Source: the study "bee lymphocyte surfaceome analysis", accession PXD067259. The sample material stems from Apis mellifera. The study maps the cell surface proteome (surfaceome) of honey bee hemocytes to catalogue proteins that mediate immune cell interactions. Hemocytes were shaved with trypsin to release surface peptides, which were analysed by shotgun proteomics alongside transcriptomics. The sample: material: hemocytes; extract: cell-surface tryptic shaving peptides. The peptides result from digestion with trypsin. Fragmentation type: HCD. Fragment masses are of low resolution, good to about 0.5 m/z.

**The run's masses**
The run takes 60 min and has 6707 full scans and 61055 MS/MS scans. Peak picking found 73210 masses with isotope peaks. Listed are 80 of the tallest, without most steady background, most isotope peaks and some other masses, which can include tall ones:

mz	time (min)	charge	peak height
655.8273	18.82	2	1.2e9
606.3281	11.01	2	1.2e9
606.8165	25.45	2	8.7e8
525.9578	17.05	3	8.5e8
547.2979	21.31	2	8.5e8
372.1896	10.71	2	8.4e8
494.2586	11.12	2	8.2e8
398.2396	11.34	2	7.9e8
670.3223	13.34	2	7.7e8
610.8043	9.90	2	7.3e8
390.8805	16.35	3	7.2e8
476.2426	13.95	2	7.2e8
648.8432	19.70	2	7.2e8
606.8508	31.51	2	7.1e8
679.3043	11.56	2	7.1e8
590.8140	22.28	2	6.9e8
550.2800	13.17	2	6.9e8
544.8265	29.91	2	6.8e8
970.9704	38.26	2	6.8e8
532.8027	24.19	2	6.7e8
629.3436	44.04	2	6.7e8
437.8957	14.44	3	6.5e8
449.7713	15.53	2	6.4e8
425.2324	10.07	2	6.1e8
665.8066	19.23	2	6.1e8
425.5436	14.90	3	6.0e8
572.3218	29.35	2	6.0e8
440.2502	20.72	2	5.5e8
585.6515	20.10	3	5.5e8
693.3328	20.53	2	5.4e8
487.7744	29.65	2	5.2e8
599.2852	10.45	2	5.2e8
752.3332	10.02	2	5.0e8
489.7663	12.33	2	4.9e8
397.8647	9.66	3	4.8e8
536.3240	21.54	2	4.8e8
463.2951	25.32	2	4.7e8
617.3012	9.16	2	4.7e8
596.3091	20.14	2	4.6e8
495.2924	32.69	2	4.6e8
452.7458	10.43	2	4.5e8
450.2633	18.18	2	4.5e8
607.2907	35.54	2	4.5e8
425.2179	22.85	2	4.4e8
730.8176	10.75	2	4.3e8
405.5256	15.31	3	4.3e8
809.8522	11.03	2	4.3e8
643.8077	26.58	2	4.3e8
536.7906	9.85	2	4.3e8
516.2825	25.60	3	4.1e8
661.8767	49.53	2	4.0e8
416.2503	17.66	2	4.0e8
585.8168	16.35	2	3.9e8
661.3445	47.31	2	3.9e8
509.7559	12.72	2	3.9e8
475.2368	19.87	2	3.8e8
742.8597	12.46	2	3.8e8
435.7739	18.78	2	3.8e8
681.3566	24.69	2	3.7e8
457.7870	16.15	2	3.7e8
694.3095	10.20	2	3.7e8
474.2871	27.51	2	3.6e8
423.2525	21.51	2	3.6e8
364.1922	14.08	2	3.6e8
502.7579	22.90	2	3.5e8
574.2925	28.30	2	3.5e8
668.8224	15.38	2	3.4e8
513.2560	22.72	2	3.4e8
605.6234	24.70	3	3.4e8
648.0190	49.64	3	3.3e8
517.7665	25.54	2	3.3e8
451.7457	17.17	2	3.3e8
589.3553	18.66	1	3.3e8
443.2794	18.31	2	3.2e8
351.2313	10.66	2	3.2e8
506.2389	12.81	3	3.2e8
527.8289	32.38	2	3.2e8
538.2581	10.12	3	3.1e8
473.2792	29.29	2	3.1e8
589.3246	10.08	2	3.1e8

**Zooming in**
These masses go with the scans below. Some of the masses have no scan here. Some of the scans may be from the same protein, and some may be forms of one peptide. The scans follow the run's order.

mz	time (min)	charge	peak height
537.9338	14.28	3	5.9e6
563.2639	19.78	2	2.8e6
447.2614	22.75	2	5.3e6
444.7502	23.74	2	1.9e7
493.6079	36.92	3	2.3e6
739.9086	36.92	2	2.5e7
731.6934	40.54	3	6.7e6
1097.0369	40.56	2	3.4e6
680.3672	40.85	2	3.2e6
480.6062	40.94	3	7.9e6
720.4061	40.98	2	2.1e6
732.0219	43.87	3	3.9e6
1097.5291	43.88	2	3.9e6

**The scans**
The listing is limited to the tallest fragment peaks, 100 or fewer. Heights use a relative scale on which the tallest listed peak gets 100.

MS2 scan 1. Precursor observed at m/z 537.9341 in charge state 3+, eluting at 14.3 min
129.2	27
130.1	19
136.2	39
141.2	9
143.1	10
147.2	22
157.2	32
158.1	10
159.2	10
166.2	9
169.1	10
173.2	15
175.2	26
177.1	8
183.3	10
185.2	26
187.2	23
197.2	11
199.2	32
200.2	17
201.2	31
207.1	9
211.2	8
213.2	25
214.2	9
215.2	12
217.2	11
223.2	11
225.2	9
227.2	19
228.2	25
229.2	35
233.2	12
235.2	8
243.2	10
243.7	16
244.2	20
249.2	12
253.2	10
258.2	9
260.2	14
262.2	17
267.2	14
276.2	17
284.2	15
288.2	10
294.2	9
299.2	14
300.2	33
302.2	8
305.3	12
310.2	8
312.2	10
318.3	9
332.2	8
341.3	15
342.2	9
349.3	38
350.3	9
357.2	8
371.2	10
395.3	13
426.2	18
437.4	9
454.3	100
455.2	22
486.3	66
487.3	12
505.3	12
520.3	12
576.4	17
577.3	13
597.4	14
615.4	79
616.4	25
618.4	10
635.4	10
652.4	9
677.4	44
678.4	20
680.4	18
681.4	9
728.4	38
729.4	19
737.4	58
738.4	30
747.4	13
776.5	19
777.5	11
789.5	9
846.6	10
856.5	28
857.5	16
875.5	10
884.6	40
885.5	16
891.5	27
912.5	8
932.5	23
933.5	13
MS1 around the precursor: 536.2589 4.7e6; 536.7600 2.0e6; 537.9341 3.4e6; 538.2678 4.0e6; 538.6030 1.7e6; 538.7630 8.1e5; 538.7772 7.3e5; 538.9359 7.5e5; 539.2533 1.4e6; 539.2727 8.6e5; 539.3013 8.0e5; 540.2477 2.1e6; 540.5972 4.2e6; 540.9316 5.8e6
Ions assigned: a1 (129.2), y1-H2O (157.2), y1 (175.2), b2 (228.2), y2 (262.2), y3 (349.3), y3 isotope (350.3), b4 (454.3), b4 isotope (455.2), y4 (486.3), y4 isotope (487.3), y5-H2O (597.4), y5 (615.4), y5 isotope (616.4), b6 (680.4), b6 isotope (681.4), y6 (728.4), y6 isotope (729.4), b7 (737.4), b7 isotope (738.4), y7 (875.5), b8 (884.6), b8 isotope (885.5), y8 (932.5), y8 isotope (933.5)
Sequence: RAPEPEGFIEHSSR
Posterior probability: 99%
Protein: Microsomal triglyceride transfer protein large subunit (551250, A0A7M7R9P8)

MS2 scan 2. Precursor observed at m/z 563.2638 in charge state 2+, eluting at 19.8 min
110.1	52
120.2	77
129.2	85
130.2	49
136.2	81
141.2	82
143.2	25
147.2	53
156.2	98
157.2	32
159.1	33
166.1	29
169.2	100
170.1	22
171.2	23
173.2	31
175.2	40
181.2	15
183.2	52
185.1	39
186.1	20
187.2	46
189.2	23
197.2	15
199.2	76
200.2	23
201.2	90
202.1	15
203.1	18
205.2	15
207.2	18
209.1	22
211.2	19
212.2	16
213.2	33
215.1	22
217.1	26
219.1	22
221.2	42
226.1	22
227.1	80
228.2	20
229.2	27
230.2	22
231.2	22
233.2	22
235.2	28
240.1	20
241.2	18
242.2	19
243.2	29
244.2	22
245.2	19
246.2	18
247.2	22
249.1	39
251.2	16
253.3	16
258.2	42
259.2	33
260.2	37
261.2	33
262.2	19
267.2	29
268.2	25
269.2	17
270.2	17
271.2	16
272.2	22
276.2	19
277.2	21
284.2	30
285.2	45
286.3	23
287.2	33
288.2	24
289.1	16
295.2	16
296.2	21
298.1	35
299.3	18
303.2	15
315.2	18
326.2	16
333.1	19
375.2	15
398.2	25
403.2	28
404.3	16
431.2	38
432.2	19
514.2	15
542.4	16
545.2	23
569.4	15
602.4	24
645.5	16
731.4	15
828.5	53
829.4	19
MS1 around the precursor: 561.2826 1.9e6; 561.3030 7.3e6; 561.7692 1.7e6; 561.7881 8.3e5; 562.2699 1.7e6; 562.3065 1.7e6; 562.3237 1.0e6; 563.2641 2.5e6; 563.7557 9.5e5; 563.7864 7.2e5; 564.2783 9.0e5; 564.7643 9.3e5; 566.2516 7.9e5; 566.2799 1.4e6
Ions assigned: Imm-H (110.1), Imm-F (120.2), a2 (141.2), y1 (156.2), b2 (169.2), y2-H2O (267.2), a3 (270.2), y2 (285.2), b3 (298.1), y3 (398.2), y5 (602.4), y6 (731.4), y7 (828.5), y7 isotope (829.4)
Sequence: APEPEGFIEH
Posterior probability: 99%
Protein: Microsomal triglyceride transfer protein large subunit (551250, A0A7M7R9P8)

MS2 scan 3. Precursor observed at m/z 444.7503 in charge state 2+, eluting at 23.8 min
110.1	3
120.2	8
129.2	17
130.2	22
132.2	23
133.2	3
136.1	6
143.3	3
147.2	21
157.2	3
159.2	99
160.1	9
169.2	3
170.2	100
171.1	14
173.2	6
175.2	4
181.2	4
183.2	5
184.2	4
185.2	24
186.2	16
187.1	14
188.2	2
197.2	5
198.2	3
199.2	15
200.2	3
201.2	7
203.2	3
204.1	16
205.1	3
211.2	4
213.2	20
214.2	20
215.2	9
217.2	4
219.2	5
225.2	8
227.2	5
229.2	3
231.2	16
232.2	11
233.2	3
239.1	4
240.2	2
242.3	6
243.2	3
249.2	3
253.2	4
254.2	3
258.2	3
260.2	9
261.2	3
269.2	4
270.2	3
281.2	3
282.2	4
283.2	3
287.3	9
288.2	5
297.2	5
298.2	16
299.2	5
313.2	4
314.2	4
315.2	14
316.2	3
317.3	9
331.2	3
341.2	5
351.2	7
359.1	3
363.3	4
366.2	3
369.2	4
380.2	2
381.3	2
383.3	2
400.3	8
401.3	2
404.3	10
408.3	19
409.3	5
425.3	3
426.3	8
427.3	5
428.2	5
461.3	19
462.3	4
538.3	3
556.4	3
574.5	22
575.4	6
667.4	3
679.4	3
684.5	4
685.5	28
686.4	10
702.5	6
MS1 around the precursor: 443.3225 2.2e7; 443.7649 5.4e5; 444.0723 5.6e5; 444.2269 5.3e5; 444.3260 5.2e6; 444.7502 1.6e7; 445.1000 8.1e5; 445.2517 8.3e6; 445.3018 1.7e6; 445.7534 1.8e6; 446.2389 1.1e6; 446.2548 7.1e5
Ions assigned: y1-H2O (129.2), y1 (147.2), y5^2 (231.2), y2-H2O (242.3), y2 (260.2), a2 (287.3), b2-H2O (297.2), b2-NH3 (298.2), b2 (315.2), y3 (317.3), a3 (400.3), y4 (404.3), b3 (428.2), y5 (461.3), y5 isotope (462.3), y6-H2O (556.4), y6 (574.5), y6 isotope (575.4), y7-H2O (684.5), y7-NH3 (685.5), y7-NH3 isotope (686.4), y7 (702.5)
Sequence: WQLGSGLK
Posterior probability: 99%
Protein: Microsomal triglyceride transfer protein large subunit (551250, A0A7M7R9P8)

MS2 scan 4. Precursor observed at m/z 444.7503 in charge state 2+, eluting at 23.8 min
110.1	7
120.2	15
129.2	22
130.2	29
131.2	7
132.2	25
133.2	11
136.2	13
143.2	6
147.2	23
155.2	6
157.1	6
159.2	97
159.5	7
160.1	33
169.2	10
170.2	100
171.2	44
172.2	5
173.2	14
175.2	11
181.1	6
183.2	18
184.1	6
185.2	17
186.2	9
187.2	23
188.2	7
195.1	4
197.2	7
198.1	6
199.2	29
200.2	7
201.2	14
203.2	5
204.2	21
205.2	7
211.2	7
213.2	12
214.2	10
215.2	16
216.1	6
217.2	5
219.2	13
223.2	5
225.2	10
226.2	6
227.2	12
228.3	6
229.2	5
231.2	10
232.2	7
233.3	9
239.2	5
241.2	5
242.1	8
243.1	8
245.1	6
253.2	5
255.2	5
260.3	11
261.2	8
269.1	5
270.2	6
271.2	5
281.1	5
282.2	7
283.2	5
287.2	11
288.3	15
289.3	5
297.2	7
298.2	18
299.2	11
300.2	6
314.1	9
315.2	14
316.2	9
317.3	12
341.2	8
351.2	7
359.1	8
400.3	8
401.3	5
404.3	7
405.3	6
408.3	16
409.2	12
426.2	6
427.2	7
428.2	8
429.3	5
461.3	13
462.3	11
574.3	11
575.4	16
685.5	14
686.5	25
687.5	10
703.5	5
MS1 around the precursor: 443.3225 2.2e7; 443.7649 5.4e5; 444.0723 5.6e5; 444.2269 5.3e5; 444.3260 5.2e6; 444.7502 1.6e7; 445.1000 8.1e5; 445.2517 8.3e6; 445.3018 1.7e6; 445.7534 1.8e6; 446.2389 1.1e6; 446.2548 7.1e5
Same precursor as scan 3 and at about the same time. Shared peaks include that scan's b3, y1, y2, y3, y4, y5, y5^2 and y6.
Ions assigned: y1-H2O (129.2), y1 (147.2), y5^2 (231.2), y2 (260.3), a2 (287.2), b2-H2O (297.2), b2-NH3 (298.2), b2 (315.2), y3 (317.3), a3 (400.3), y4 (404.3), b3 (428.2), y5 (461.3), y6 (574.3)
Sequence: WQLGSGLK
Posterior probability: 99%
Protein: Microsomal triglyceride transfer protein large subunit (551250, A0A7M7R9P8)

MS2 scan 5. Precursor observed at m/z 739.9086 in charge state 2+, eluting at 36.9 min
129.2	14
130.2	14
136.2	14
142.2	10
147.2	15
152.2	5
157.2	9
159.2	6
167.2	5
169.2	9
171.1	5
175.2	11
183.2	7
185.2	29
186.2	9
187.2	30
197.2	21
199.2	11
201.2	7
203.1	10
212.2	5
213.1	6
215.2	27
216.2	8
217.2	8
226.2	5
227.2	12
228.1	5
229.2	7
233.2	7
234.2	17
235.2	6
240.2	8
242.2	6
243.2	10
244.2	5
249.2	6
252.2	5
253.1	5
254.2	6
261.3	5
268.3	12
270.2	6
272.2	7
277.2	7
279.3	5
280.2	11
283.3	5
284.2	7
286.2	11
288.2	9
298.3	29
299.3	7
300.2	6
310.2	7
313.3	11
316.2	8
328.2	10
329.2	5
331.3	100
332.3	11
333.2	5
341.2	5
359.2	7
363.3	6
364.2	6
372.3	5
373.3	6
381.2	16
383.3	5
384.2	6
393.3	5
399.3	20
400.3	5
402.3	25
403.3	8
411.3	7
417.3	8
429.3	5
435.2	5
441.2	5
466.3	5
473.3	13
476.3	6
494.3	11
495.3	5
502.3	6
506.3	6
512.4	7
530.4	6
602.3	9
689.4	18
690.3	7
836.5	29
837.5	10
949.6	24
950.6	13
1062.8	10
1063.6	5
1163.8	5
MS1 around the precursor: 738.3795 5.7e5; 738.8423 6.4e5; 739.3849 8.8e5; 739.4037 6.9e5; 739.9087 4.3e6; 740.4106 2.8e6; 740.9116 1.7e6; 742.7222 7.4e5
Ions assigned: y1-H2O (129.2), y1 (147.2), a2 (187.2), b2-H2O (197.2), b2 (215.2), y2-NH3 (217.2), y2 (234.2), a3 (288.2), b3-H2O (298.3), y3-H2O (313.3), b3 (316.2), y3 (331.3), b4-H2O (399.3), y4 (402.3), y4 isotope (403.3), b4 (417.3), y5 (473.3), b5-H2O (512.4), b5 (530.4), y6 (602.3), y7 (689.4), y7 isotope (690.3), y8 (836.5), y8 isotope (837.5), y9 (949.6), y9 isotope (950.6), y10 (1062.8), y10 isotope (1063.6), y11 (1163.8)
Sequence: LTTTLLFSEAAPSK
Posterior probability: 99%
Protein: Microsomal triglyceride transfer protein large subunit (551250, A0A7M7R9P8)

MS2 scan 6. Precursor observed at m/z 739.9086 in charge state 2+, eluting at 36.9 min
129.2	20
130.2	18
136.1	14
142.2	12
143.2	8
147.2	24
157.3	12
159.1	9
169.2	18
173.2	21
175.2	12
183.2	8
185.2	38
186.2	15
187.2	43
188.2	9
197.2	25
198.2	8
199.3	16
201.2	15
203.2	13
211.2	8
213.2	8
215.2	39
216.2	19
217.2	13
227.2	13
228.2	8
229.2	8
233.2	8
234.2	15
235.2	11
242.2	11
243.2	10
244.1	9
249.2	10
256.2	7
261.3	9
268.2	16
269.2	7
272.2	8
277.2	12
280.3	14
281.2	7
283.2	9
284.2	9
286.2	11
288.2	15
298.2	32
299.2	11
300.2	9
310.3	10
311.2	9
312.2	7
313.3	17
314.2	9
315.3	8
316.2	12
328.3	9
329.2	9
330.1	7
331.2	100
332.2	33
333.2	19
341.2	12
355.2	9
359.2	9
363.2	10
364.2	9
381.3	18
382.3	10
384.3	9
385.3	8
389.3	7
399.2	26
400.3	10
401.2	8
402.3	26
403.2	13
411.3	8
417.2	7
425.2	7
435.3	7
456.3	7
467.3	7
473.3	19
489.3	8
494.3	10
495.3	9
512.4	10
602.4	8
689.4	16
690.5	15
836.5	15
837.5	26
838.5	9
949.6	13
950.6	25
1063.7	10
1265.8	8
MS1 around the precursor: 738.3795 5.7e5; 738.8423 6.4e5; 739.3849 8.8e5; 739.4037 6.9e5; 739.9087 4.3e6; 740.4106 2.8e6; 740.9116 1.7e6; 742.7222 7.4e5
Same precursor as scan 5 and at about the same time. Shared peaks include that scan's y2, y3, y4, y5, y6, y7, y8 and y9.
Ions assigned: y1-H2O (129.2), y1 (147.2), a2 (187.2), b2-H2O (197.2), b2 (215.2), y2 (234.2), a3 (288.2), b3-H2O (298.2), y3-H2O (313.3), b3 (316.2), y3 (331.2), y4-H2O (384.3), a4 (389.3), b4-H2O (399.2), b4-H2O isotope (400.3), y4 (402.3), b4 (417.2), y5-NH3 (456.3), y5 (473.3), b5-H2O (512.4), y6 (602.4), y7 (689.4), y8 (836.5), y9 (949.6)
Sequence: LTTTLLFSEAAPSK
Posterior probability: 99%
Protein: Microsomal triglyceride transfer protein large subunit (551250, A0A7M7R9P8)

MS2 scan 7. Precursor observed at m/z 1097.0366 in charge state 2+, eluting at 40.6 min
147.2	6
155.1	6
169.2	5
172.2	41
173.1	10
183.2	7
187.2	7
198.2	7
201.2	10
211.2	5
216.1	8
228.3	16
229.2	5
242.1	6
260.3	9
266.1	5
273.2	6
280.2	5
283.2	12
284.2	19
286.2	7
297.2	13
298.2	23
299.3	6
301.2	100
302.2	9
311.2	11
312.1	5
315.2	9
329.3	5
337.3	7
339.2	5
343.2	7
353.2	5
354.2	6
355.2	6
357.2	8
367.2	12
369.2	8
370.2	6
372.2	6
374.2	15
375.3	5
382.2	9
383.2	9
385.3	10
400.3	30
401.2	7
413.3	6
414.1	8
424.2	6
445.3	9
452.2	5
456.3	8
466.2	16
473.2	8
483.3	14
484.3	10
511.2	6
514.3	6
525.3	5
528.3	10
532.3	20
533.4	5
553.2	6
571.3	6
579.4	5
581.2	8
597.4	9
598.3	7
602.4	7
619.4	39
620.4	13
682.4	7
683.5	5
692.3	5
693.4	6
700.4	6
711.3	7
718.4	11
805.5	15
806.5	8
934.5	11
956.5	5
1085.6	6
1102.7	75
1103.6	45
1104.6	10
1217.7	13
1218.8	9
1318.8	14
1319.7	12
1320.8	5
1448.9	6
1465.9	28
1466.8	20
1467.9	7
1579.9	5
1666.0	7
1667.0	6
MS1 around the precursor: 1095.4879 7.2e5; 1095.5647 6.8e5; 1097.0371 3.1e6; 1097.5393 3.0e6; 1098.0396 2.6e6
Ions assigned: y1 (147.2), b2-NH3 (155.1), b2 (172.2), y2 (260.3), a3 (273.2), b3-H2O (283.2), b3-NH3 (284.2), b3 (301.2), y3-NH3 (357.2), a4 (372.2), y3 (374.2), y3 isotope (375.3), b4-H2O (382.2), b4-NH3 (383.2), b4 (400.3), b4 isotope (401.2), y4 (445.3), b5-NH3 (511.2), y5-H2O (514.3), b5 (528.3), y5 (532.3), y5 isotope (533.4), b6-H2O (597.4), y6-NH3 (602.4), y6 (619.4), y6 isotope (620.4), y7 (718.4), y8 (805.5), y8 isotope (806.5), y9 (934.5), y11-NH3 (1085.6), y11 (1102.7), y11 isotope (1103.6), y12 (1217.7), y12 isotope (1218.8), y13 (1318.8), y13 isotope (1319.7), y14 (1465.9), y14 isotope (1466.8), y16 (1666.0), y16 isotope (1667.0)
Sequence: NGEVQSIFTDPAESVSSANLK
Posterior probability: 99%
Protein: Microsomal triglyceride transfer protein large subunit (551250, A0A7M7R9P8)

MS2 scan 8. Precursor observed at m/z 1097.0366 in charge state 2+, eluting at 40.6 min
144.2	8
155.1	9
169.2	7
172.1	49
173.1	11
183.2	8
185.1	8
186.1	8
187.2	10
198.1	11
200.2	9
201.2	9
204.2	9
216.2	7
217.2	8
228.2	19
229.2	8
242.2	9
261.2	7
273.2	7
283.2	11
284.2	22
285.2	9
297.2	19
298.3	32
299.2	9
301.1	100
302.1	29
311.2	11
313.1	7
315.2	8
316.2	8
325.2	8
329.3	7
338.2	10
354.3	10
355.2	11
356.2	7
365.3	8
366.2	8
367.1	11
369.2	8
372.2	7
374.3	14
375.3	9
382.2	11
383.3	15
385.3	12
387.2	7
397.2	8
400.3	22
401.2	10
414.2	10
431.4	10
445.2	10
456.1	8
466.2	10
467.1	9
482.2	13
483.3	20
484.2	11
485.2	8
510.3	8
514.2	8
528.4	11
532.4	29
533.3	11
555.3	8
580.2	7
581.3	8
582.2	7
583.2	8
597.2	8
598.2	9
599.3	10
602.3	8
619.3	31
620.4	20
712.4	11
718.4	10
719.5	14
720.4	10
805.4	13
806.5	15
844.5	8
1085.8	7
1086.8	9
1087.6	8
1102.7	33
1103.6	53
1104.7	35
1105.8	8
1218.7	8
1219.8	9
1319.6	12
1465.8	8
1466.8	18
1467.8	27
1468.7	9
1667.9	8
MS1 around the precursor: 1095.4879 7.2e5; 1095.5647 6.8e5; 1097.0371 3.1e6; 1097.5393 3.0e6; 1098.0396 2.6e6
The same precursor as scan 7 and at about the same time. The peaks in common include that scan's y3, y4, y5, y6, y7, y8, y11 and y14.
Ions assigned: a2 (144.2), b2-NH3 (155.1), b2 (172.1), y2-H2O (242.2), a3 (273.2), b3-H2O (283.2), b3-NH3 (284.2), b3 (301.1), a4 (372.2), y3 (374.3), b4-H2O (382.2), b4-NH3 (383.3), b4 (400.3), y4 (445.2), b5-H2O (510.3), b5 (528.4), y5 (532.4), y5 isotope (533.3), b6-NH3 (598.2), y6 (619.3), y7 (718.4), y8 (805.4), y11 (1102.7), y14 (1465.8)
Sequence: NGEVQSIFTDPAESVSSANLK
Posterior probability: 99%
Protein: Microsomal triglyceride transfer protein large subunit (551250, A0A7M7R9P8)

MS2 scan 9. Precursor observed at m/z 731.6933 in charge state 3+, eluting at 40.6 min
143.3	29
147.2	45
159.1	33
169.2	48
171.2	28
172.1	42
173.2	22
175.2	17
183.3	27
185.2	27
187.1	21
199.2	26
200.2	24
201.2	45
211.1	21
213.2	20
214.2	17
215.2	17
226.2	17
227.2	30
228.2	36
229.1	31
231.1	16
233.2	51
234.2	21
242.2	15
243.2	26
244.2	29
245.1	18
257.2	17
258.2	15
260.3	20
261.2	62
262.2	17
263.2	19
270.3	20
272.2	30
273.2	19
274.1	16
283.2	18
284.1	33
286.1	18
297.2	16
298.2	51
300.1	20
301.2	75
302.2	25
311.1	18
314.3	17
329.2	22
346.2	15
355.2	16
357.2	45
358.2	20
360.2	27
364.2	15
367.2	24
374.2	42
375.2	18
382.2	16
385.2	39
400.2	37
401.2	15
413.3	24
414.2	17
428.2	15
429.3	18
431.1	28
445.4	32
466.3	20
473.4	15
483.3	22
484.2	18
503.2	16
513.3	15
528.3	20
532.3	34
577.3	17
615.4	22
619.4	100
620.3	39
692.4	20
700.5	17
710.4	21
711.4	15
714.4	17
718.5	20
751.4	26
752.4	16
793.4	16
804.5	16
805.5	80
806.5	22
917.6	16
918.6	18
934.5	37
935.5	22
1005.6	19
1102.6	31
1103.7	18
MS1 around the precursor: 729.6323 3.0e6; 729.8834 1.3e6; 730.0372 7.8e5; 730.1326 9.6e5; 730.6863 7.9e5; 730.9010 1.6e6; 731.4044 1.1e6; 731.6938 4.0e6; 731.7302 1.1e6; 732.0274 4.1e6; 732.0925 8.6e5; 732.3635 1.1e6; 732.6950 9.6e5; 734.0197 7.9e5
The same neutral mass as scan 7, in a different charge state and at about the same time. The peaks in common include that scan's y3, y4, y5, y6, y7, y8, y9 and y11.
Ions assigned: y1 (147.2), b2 (172.1), y2-H2O (242.2), y2-NH3 (243.2), y2 (260.3), b3-H2O (283.2), b3-NH3 (284.1), b3 (301.2), y3 (374.2), b4-H2O (382.2), b4 (400.2), y4 (445.4), y10^2 (503.2), b5 (528.3), y5 (532.3), b6 (615.4), y6 (619.4), y6 isotope (620.3), b7-H2O (710.4), y7 (718.5), y8 (805.5), y8 isotope (806.5), y9 (934.5), y9 isotope (935.5), y10 (1005.6), y11 (1102.6), y11 isotope (1103.7)
Sequence: NGEVQSIFTDPAESVSSANLK
Posterior probability: 99%
Protein: Microsomal triglyceride transfer protein large subunit (551250, A0A7M7R9P8)

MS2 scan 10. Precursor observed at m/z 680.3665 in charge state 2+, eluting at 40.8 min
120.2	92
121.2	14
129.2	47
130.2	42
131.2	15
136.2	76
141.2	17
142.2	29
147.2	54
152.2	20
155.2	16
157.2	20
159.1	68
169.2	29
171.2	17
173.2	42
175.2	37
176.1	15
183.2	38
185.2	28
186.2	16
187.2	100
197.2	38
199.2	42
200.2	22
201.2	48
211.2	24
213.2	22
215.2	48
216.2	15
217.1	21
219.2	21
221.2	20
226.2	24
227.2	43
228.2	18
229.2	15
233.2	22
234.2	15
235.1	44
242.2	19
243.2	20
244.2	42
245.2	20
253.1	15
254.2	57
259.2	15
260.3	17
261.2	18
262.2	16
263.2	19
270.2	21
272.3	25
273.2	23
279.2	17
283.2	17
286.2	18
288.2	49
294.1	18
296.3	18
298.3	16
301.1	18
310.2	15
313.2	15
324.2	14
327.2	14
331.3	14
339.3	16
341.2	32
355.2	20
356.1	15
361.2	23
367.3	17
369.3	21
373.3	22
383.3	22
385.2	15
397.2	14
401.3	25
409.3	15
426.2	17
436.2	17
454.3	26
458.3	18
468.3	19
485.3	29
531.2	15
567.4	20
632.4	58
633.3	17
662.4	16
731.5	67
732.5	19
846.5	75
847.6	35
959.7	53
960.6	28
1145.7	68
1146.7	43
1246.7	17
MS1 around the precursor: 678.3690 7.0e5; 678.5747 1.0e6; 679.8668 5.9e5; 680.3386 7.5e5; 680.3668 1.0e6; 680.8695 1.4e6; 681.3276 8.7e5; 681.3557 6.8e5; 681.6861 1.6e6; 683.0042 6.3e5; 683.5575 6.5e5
Ions assigned: y1-H2O (157.2), Imm-W (159.1), y1 (175.2), a2 (187.2), b2-H2O (197.2), b2 (215.2), a3 (244.2), b3-H2O (254.2), b3 (272.3), y2 (361.2), a4 (373.3), b4-H2O (383.3), b4 (401.3), y4 (531.2), y5 (632.4), y5 isotope (633.3), y6 (731.5), y6 isotope (732.5), y7 (846.5), y7 isotope (847.6), y8 (959.7), y8 isotope (960.6), y10 (1145.7), y10 isotope (1146.7), y11 (1246.7)
Sequence: LTGELDVTAVWR
Posterior probability: 99%
Protein: Microsomal triglyceride transfer protein large subunit (551250, A0A7M7R9P8)

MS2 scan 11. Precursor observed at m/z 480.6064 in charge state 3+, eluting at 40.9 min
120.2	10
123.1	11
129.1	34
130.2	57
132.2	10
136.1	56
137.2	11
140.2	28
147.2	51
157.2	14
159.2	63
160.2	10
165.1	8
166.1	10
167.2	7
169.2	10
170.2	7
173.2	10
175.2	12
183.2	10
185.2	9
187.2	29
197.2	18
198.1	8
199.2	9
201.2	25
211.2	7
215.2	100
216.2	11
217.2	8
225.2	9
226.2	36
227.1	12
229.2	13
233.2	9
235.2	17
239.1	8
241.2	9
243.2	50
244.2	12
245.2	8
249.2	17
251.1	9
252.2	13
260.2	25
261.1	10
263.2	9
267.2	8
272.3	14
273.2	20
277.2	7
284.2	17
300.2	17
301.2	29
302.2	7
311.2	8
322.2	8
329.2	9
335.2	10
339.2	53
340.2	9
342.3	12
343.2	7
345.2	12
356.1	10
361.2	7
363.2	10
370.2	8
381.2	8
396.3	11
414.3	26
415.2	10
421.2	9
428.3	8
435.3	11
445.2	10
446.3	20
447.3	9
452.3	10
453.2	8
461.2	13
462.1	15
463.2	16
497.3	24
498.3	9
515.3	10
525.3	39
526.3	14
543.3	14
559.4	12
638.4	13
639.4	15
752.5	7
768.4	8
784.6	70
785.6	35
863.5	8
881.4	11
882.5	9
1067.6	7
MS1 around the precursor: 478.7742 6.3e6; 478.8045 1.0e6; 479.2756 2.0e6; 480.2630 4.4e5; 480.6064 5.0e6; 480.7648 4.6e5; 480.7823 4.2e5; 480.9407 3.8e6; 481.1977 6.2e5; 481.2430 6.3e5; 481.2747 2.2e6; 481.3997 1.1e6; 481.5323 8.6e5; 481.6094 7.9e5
Ions assigned: y1-H2O (129.1), y1-NH3 (130.2), Imm-Y (136.1), y1 (147.2), Imm-W (159.2), a2 (215.2), b2-H2O (225.2), b2 (243.2), y2 (260.2), y3-H2O (428.3), y3 (446.3), y7^2 (461.2), y4 (559.4), b5-H2O or b10-H2O^2 (638.4), y6 (784.6), y6 isotope (785.6), b7-H2O (863.5), b7 (881.4), y8-NH3 (1067.6)
Sequence: IELYHPQLWIK
Posterior probability: 99%
Protein: Microsomal triglyceride transfer protein large subunit (551250, A0A7M7R9P8)

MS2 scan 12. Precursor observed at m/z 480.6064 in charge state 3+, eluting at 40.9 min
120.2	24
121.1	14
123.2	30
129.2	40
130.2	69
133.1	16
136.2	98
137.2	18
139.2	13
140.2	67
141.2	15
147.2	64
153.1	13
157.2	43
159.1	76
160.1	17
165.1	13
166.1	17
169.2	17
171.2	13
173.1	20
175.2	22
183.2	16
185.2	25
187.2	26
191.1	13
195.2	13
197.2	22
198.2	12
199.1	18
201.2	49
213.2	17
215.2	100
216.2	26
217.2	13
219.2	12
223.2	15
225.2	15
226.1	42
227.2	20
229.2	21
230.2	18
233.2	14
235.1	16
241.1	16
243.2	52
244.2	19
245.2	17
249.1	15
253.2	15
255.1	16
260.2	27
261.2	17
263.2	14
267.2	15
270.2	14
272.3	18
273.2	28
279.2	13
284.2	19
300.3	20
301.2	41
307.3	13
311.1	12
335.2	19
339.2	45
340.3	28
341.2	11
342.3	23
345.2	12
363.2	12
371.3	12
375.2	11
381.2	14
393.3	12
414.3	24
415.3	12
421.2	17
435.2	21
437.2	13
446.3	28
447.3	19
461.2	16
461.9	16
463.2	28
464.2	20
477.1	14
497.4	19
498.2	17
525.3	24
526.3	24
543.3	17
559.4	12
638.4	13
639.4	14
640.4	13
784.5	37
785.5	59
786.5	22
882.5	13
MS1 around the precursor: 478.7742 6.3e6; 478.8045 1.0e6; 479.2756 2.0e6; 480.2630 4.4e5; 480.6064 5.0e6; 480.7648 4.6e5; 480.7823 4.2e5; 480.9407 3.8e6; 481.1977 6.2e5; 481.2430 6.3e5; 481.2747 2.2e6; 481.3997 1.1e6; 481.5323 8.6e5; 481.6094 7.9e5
The same precursor as scan 11 and at about the same time. The peaks in common include that scan's b2, y1, y2, y3, y4 and y6.
Ions assigned: y1-H2O (129.2), Imm-Y (136.2), y1 (147.2), Imm-W (159.1), a2 (215.2), b2-H2O (225.2), b2 (243.2), y2 (260.2), y3 (446.3), y4 (559.4), y6 (784.5)
Sequence: IELYHPQLWIK
Posterior probability: 99%
Protein: Microsomal triglyceride transfer protein large subunit (551250, A0A7M7R9P8)

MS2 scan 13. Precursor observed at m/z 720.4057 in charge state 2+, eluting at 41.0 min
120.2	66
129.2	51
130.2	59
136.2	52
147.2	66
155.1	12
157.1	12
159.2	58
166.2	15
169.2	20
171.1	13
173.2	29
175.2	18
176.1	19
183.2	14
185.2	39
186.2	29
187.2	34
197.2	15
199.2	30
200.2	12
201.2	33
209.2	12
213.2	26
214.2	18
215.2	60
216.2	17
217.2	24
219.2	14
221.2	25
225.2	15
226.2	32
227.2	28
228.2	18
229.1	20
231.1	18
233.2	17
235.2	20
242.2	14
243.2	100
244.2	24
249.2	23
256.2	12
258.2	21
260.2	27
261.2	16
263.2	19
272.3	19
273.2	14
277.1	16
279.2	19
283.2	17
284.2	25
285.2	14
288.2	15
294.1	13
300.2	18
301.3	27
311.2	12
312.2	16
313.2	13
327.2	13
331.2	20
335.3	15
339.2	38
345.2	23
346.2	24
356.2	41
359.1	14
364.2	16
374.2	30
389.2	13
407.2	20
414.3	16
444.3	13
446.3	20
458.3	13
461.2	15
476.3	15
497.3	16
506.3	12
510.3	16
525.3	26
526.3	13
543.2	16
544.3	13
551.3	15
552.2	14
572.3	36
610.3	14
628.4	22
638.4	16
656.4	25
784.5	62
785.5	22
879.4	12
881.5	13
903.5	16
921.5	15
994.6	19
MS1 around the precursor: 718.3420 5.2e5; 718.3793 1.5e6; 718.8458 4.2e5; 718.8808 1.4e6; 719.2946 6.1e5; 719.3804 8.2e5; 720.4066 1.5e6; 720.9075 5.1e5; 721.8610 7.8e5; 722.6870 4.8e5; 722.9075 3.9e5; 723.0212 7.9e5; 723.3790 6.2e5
Same neutral mass as scan 11, at another charge and at about the same time. The peaks in common include scan 11's b2, b7, y1, y2, y3 and y6.
Ions assigned: y1-H2O (129.2), Imm-Y (136.2), y1 (147.2), Imm-W (159.2), a2 (215.2), b2-H2O (225.2), y2-H2O (242.2), b2 (243.2), y2 (260.2), b3 (356.2), y3 (446.3), b5-H2O (638.4), b5 (656.4), y6 (784.5), y6 isotope (785.5), b7 (881.5), y7 (921.5), b8 (994.6)
Sequence: IELYHPQLWIK
Posterior probability: 99%
Protein: Microsomal triglyceride transfer protein large subunit (551250, A0A7M7R9P8)

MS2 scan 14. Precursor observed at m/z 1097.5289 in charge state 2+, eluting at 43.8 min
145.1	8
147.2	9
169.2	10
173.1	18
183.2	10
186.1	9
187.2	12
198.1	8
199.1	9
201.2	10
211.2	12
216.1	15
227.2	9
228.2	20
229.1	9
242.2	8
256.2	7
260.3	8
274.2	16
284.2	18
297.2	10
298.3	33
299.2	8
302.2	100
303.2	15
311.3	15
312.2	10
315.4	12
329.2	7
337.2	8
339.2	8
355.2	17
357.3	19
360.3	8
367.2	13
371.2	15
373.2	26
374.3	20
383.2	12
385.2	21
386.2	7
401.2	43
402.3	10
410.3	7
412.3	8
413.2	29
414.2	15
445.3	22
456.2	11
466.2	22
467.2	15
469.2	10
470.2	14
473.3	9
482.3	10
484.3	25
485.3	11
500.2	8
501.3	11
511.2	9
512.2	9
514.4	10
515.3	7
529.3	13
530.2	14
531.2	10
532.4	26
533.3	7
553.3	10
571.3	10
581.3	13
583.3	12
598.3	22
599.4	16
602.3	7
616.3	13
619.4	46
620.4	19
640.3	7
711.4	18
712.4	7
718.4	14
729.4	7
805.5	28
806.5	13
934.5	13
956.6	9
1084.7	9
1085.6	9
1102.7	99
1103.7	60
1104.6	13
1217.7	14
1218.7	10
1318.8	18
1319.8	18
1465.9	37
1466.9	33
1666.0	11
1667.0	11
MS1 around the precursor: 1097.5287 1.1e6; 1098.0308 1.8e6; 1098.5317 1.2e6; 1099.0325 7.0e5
Relative to scan 7, this peptide measures about 0.98 Da heavier. Recurring here: scan 7's y7, y8, y9, y11, y12, y13, y14 and y16.
Ions assigned: a2 (145.1), y1 (147.2), b2 (173.1), y2-H2O (242.2), y2 (260.3), a3 (274.2), b3-H2O (284.2), b3 (302.2), y3-NH3 (357.3), a4 (373.2), y3 (374.3), b4-H2O (383.2), b4 (401.2), b4 isotope (402.3), y4 (445.3), a5 (501.3), b5-H2O (511.2), b5-NH3 (512.2), y5-H2O (514.4), b5 (529.3), y5 (532.4), y5 isotope (533.3), b6-H2O (598.3), y6-NH3 (602.3), b6 (616.3), y6 (619.4), y6 isotope (620.4), b7-H2O (711.4), y7 (718.4), b7 (729.4), y8 (805.5), y8 isotope (806.5), y9 (934.5), y11-H2O (1084.7), y11-NH3 (1085.6), y11 (1102.7), y11 isotope (1103.7), y12 (1217.7), y12 isotope (1218.7), y13 (1318.8), y13 isotope (1319.8), y14 (1465.9), y14 isotope (1466.9), y16 (1666.0), y16 isotope (1667.0)
Sequence: N(deam)GEVQSIFTDPAESVSSANLK
Posterior probability: 98%
Protein: Microsomal triglyceride transfer protein large subunit (551250, A0A7M7R9P8)

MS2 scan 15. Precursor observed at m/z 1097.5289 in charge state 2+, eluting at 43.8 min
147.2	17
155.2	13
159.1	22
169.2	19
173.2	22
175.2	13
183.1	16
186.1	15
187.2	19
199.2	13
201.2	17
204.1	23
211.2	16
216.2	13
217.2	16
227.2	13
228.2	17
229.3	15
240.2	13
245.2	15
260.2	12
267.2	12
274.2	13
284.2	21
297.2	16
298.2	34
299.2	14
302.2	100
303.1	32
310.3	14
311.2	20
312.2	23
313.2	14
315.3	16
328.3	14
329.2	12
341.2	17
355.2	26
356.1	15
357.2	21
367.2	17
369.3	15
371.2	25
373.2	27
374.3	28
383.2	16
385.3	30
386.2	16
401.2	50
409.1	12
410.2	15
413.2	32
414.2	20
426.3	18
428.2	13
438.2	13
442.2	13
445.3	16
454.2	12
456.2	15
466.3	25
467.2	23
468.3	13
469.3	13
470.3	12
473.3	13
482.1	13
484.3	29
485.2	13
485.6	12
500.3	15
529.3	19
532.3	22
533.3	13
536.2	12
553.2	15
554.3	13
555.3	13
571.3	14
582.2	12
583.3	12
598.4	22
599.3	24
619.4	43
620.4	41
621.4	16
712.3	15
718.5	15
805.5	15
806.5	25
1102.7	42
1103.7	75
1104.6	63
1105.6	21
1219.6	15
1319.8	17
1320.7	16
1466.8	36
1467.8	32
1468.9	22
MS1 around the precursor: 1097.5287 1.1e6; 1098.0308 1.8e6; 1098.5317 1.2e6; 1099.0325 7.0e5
The same precursor as scan 14 and at about the same time. The peaks in common include that scan's y2, y3, y4, y5, y6, y7, y8 and y11.
Ions assigned: y1 (147.2), b2-H2O (155.2), b2 (173.2), y2 (260.2), a3 (274.2), b3-H2O (284.2), b3 (302.2), y3-NH3 (357.2), a4 (373.2), y3 (374.3), b4-H2O (383.2), b4 (401.2), y4 (445.3), b5 (529.3), y5 (532.3), b6-H2O (598.4), b6-NH3 (599.3), y6 (619.4), b7-NH3 (712.3), y7 (718.5), y8 (805.5), y11 (1102.7)
Sequence: N(deam)GEVQSIFTDPAESVSSANLK
Posterior probability: 98%
Protein: Microsomal triglyceride transfer protein large subunit (551250, A0A7M7R9P8)

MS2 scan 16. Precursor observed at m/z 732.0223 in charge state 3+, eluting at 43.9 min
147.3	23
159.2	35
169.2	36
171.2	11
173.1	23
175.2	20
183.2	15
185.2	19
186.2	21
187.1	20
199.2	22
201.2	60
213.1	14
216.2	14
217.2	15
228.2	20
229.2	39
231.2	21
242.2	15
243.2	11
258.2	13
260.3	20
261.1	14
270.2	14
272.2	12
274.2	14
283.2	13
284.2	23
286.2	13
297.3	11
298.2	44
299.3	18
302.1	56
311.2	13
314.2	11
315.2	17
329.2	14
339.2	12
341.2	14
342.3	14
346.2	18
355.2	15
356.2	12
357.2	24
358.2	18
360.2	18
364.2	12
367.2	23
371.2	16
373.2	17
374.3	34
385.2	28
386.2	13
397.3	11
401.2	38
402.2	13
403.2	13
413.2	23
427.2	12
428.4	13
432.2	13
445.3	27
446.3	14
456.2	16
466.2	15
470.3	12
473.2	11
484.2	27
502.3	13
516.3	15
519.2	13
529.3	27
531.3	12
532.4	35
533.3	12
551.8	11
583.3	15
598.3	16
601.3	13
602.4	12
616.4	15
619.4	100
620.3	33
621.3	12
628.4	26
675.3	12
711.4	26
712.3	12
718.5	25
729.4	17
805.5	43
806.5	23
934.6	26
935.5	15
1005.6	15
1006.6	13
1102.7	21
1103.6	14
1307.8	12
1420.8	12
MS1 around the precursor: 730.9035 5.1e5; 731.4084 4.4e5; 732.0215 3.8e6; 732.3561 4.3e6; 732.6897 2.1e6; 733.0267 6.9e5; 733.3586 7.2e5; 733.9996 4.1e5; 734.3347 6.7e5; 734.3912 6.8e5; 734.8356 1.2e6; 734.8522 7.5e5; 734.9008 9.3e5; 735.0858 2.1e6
The same neutral mass as scan 14, in a different charge state and at about the same time. Recurring here: that scan's y3, y4, y5, y6, y7, y8, y9 and y11.
Ions assigned: y1 (147.3), b2 (173.1), b4^2 (201.2), y2-H2O (242.2), y2 (260.3), a3 (274.2), b3 (302.1), y3-NH3 (357.2), a4 (373.2), y3 (374.3), b4 (401.2), b4 isotope (402.2), y4 (445.3), b5 (529.3), y5 (532.4), y5 isotope (533.3), y11^2 (551.8), b6-H2O (598.3), b6 (616.4), y6 (619.4), y6 isotope (620.3), b7-H2O (711.4), y7 (718.5), b7 (729.4), y8 (805.5), y8 isotope (806.5), y9 (934.6), y9 isotope (935.5), y10 (1005.6), y11 (1102.7), y11 isotope (1103.6)
Sequence: N(deam)GEVQSIFTDPAESVSSANLK
Posterior probability: 98%
Protein: Microsomal triglyceride transfer protein large subunit (551250, A0A7M7R9P8)

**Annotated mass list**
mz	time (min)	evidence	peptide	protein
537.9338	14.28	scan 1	RAPEPEGFIEHSSR	Microsomal triglyceride transfer protein large subunit (A0A7M7R9P8)
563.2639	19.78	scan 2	APEPEGFIEH	Microsomal triglyceride transfer protein large subunit (A0A7M7R9P8)
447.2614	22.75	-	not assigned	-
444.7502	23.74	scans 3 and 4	WQLGSGLK	Microsomal triglyceride transfer protein large subunit (A0A7M7R9P8)
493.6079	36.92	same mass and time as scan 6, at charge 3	LTTTLLFSEAAPSK	Microsomal triglyceride transfer protein large subunit (A0A7M7R9P8)
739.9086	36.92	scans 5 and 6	LTTTLLFSEAAPSK	Microsomal triglyceride transfer protein large subunit (A0A7M7R9P8)
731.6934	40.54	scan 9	NGEVQSIFTDPAESVSSANLK	Microsomal triglyceride transfer protein large subunit (A0A7M7R9P8)
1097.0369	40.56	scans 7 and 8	NGEVQSIFTDPAESVSSANLK	Microsomal triglyceride transfer protein large subunit (A0A7M7R9P8)
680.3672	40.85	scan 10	LTGELDVTAVWR	Microsomal triglyceride transfer protein large subunit (A0A7M7R9P8)
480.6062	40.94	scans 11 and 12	IELYHPQLWIK	Microsomal triglyceride transfer protein large subunit (A0A7M7R9P8)
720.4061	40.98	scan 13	IELYHPQLWIK	Microsomal triglyceride transfer protein large subunit (A0A7M7R9P8)
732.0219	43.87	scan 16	N(deam)GEVQSIFTDPAESVSSANLK	Microsomal triglyceride transfer protein large subunit (A0A7M7R9P8)
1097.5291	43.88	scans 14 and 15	N(deam)GEVQSIFTDPAESVSSANLK	Microsomal triglyceride transfer protein large subunit (A0A7M7R9P8)

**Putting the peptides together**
- Scans 1, 2, 3, 4, 5, 6, 7, 8, 9, 10, 11, 12, 13, 14, 15 and 16: 7 peptides of Microsomal triglyceride transfer protein large subunit (551250, A0A7M7R9P8). These scans cover residues 39-46, 49-62, 71-82, 94-104, 107-120 and 135-155 of its 894 residues.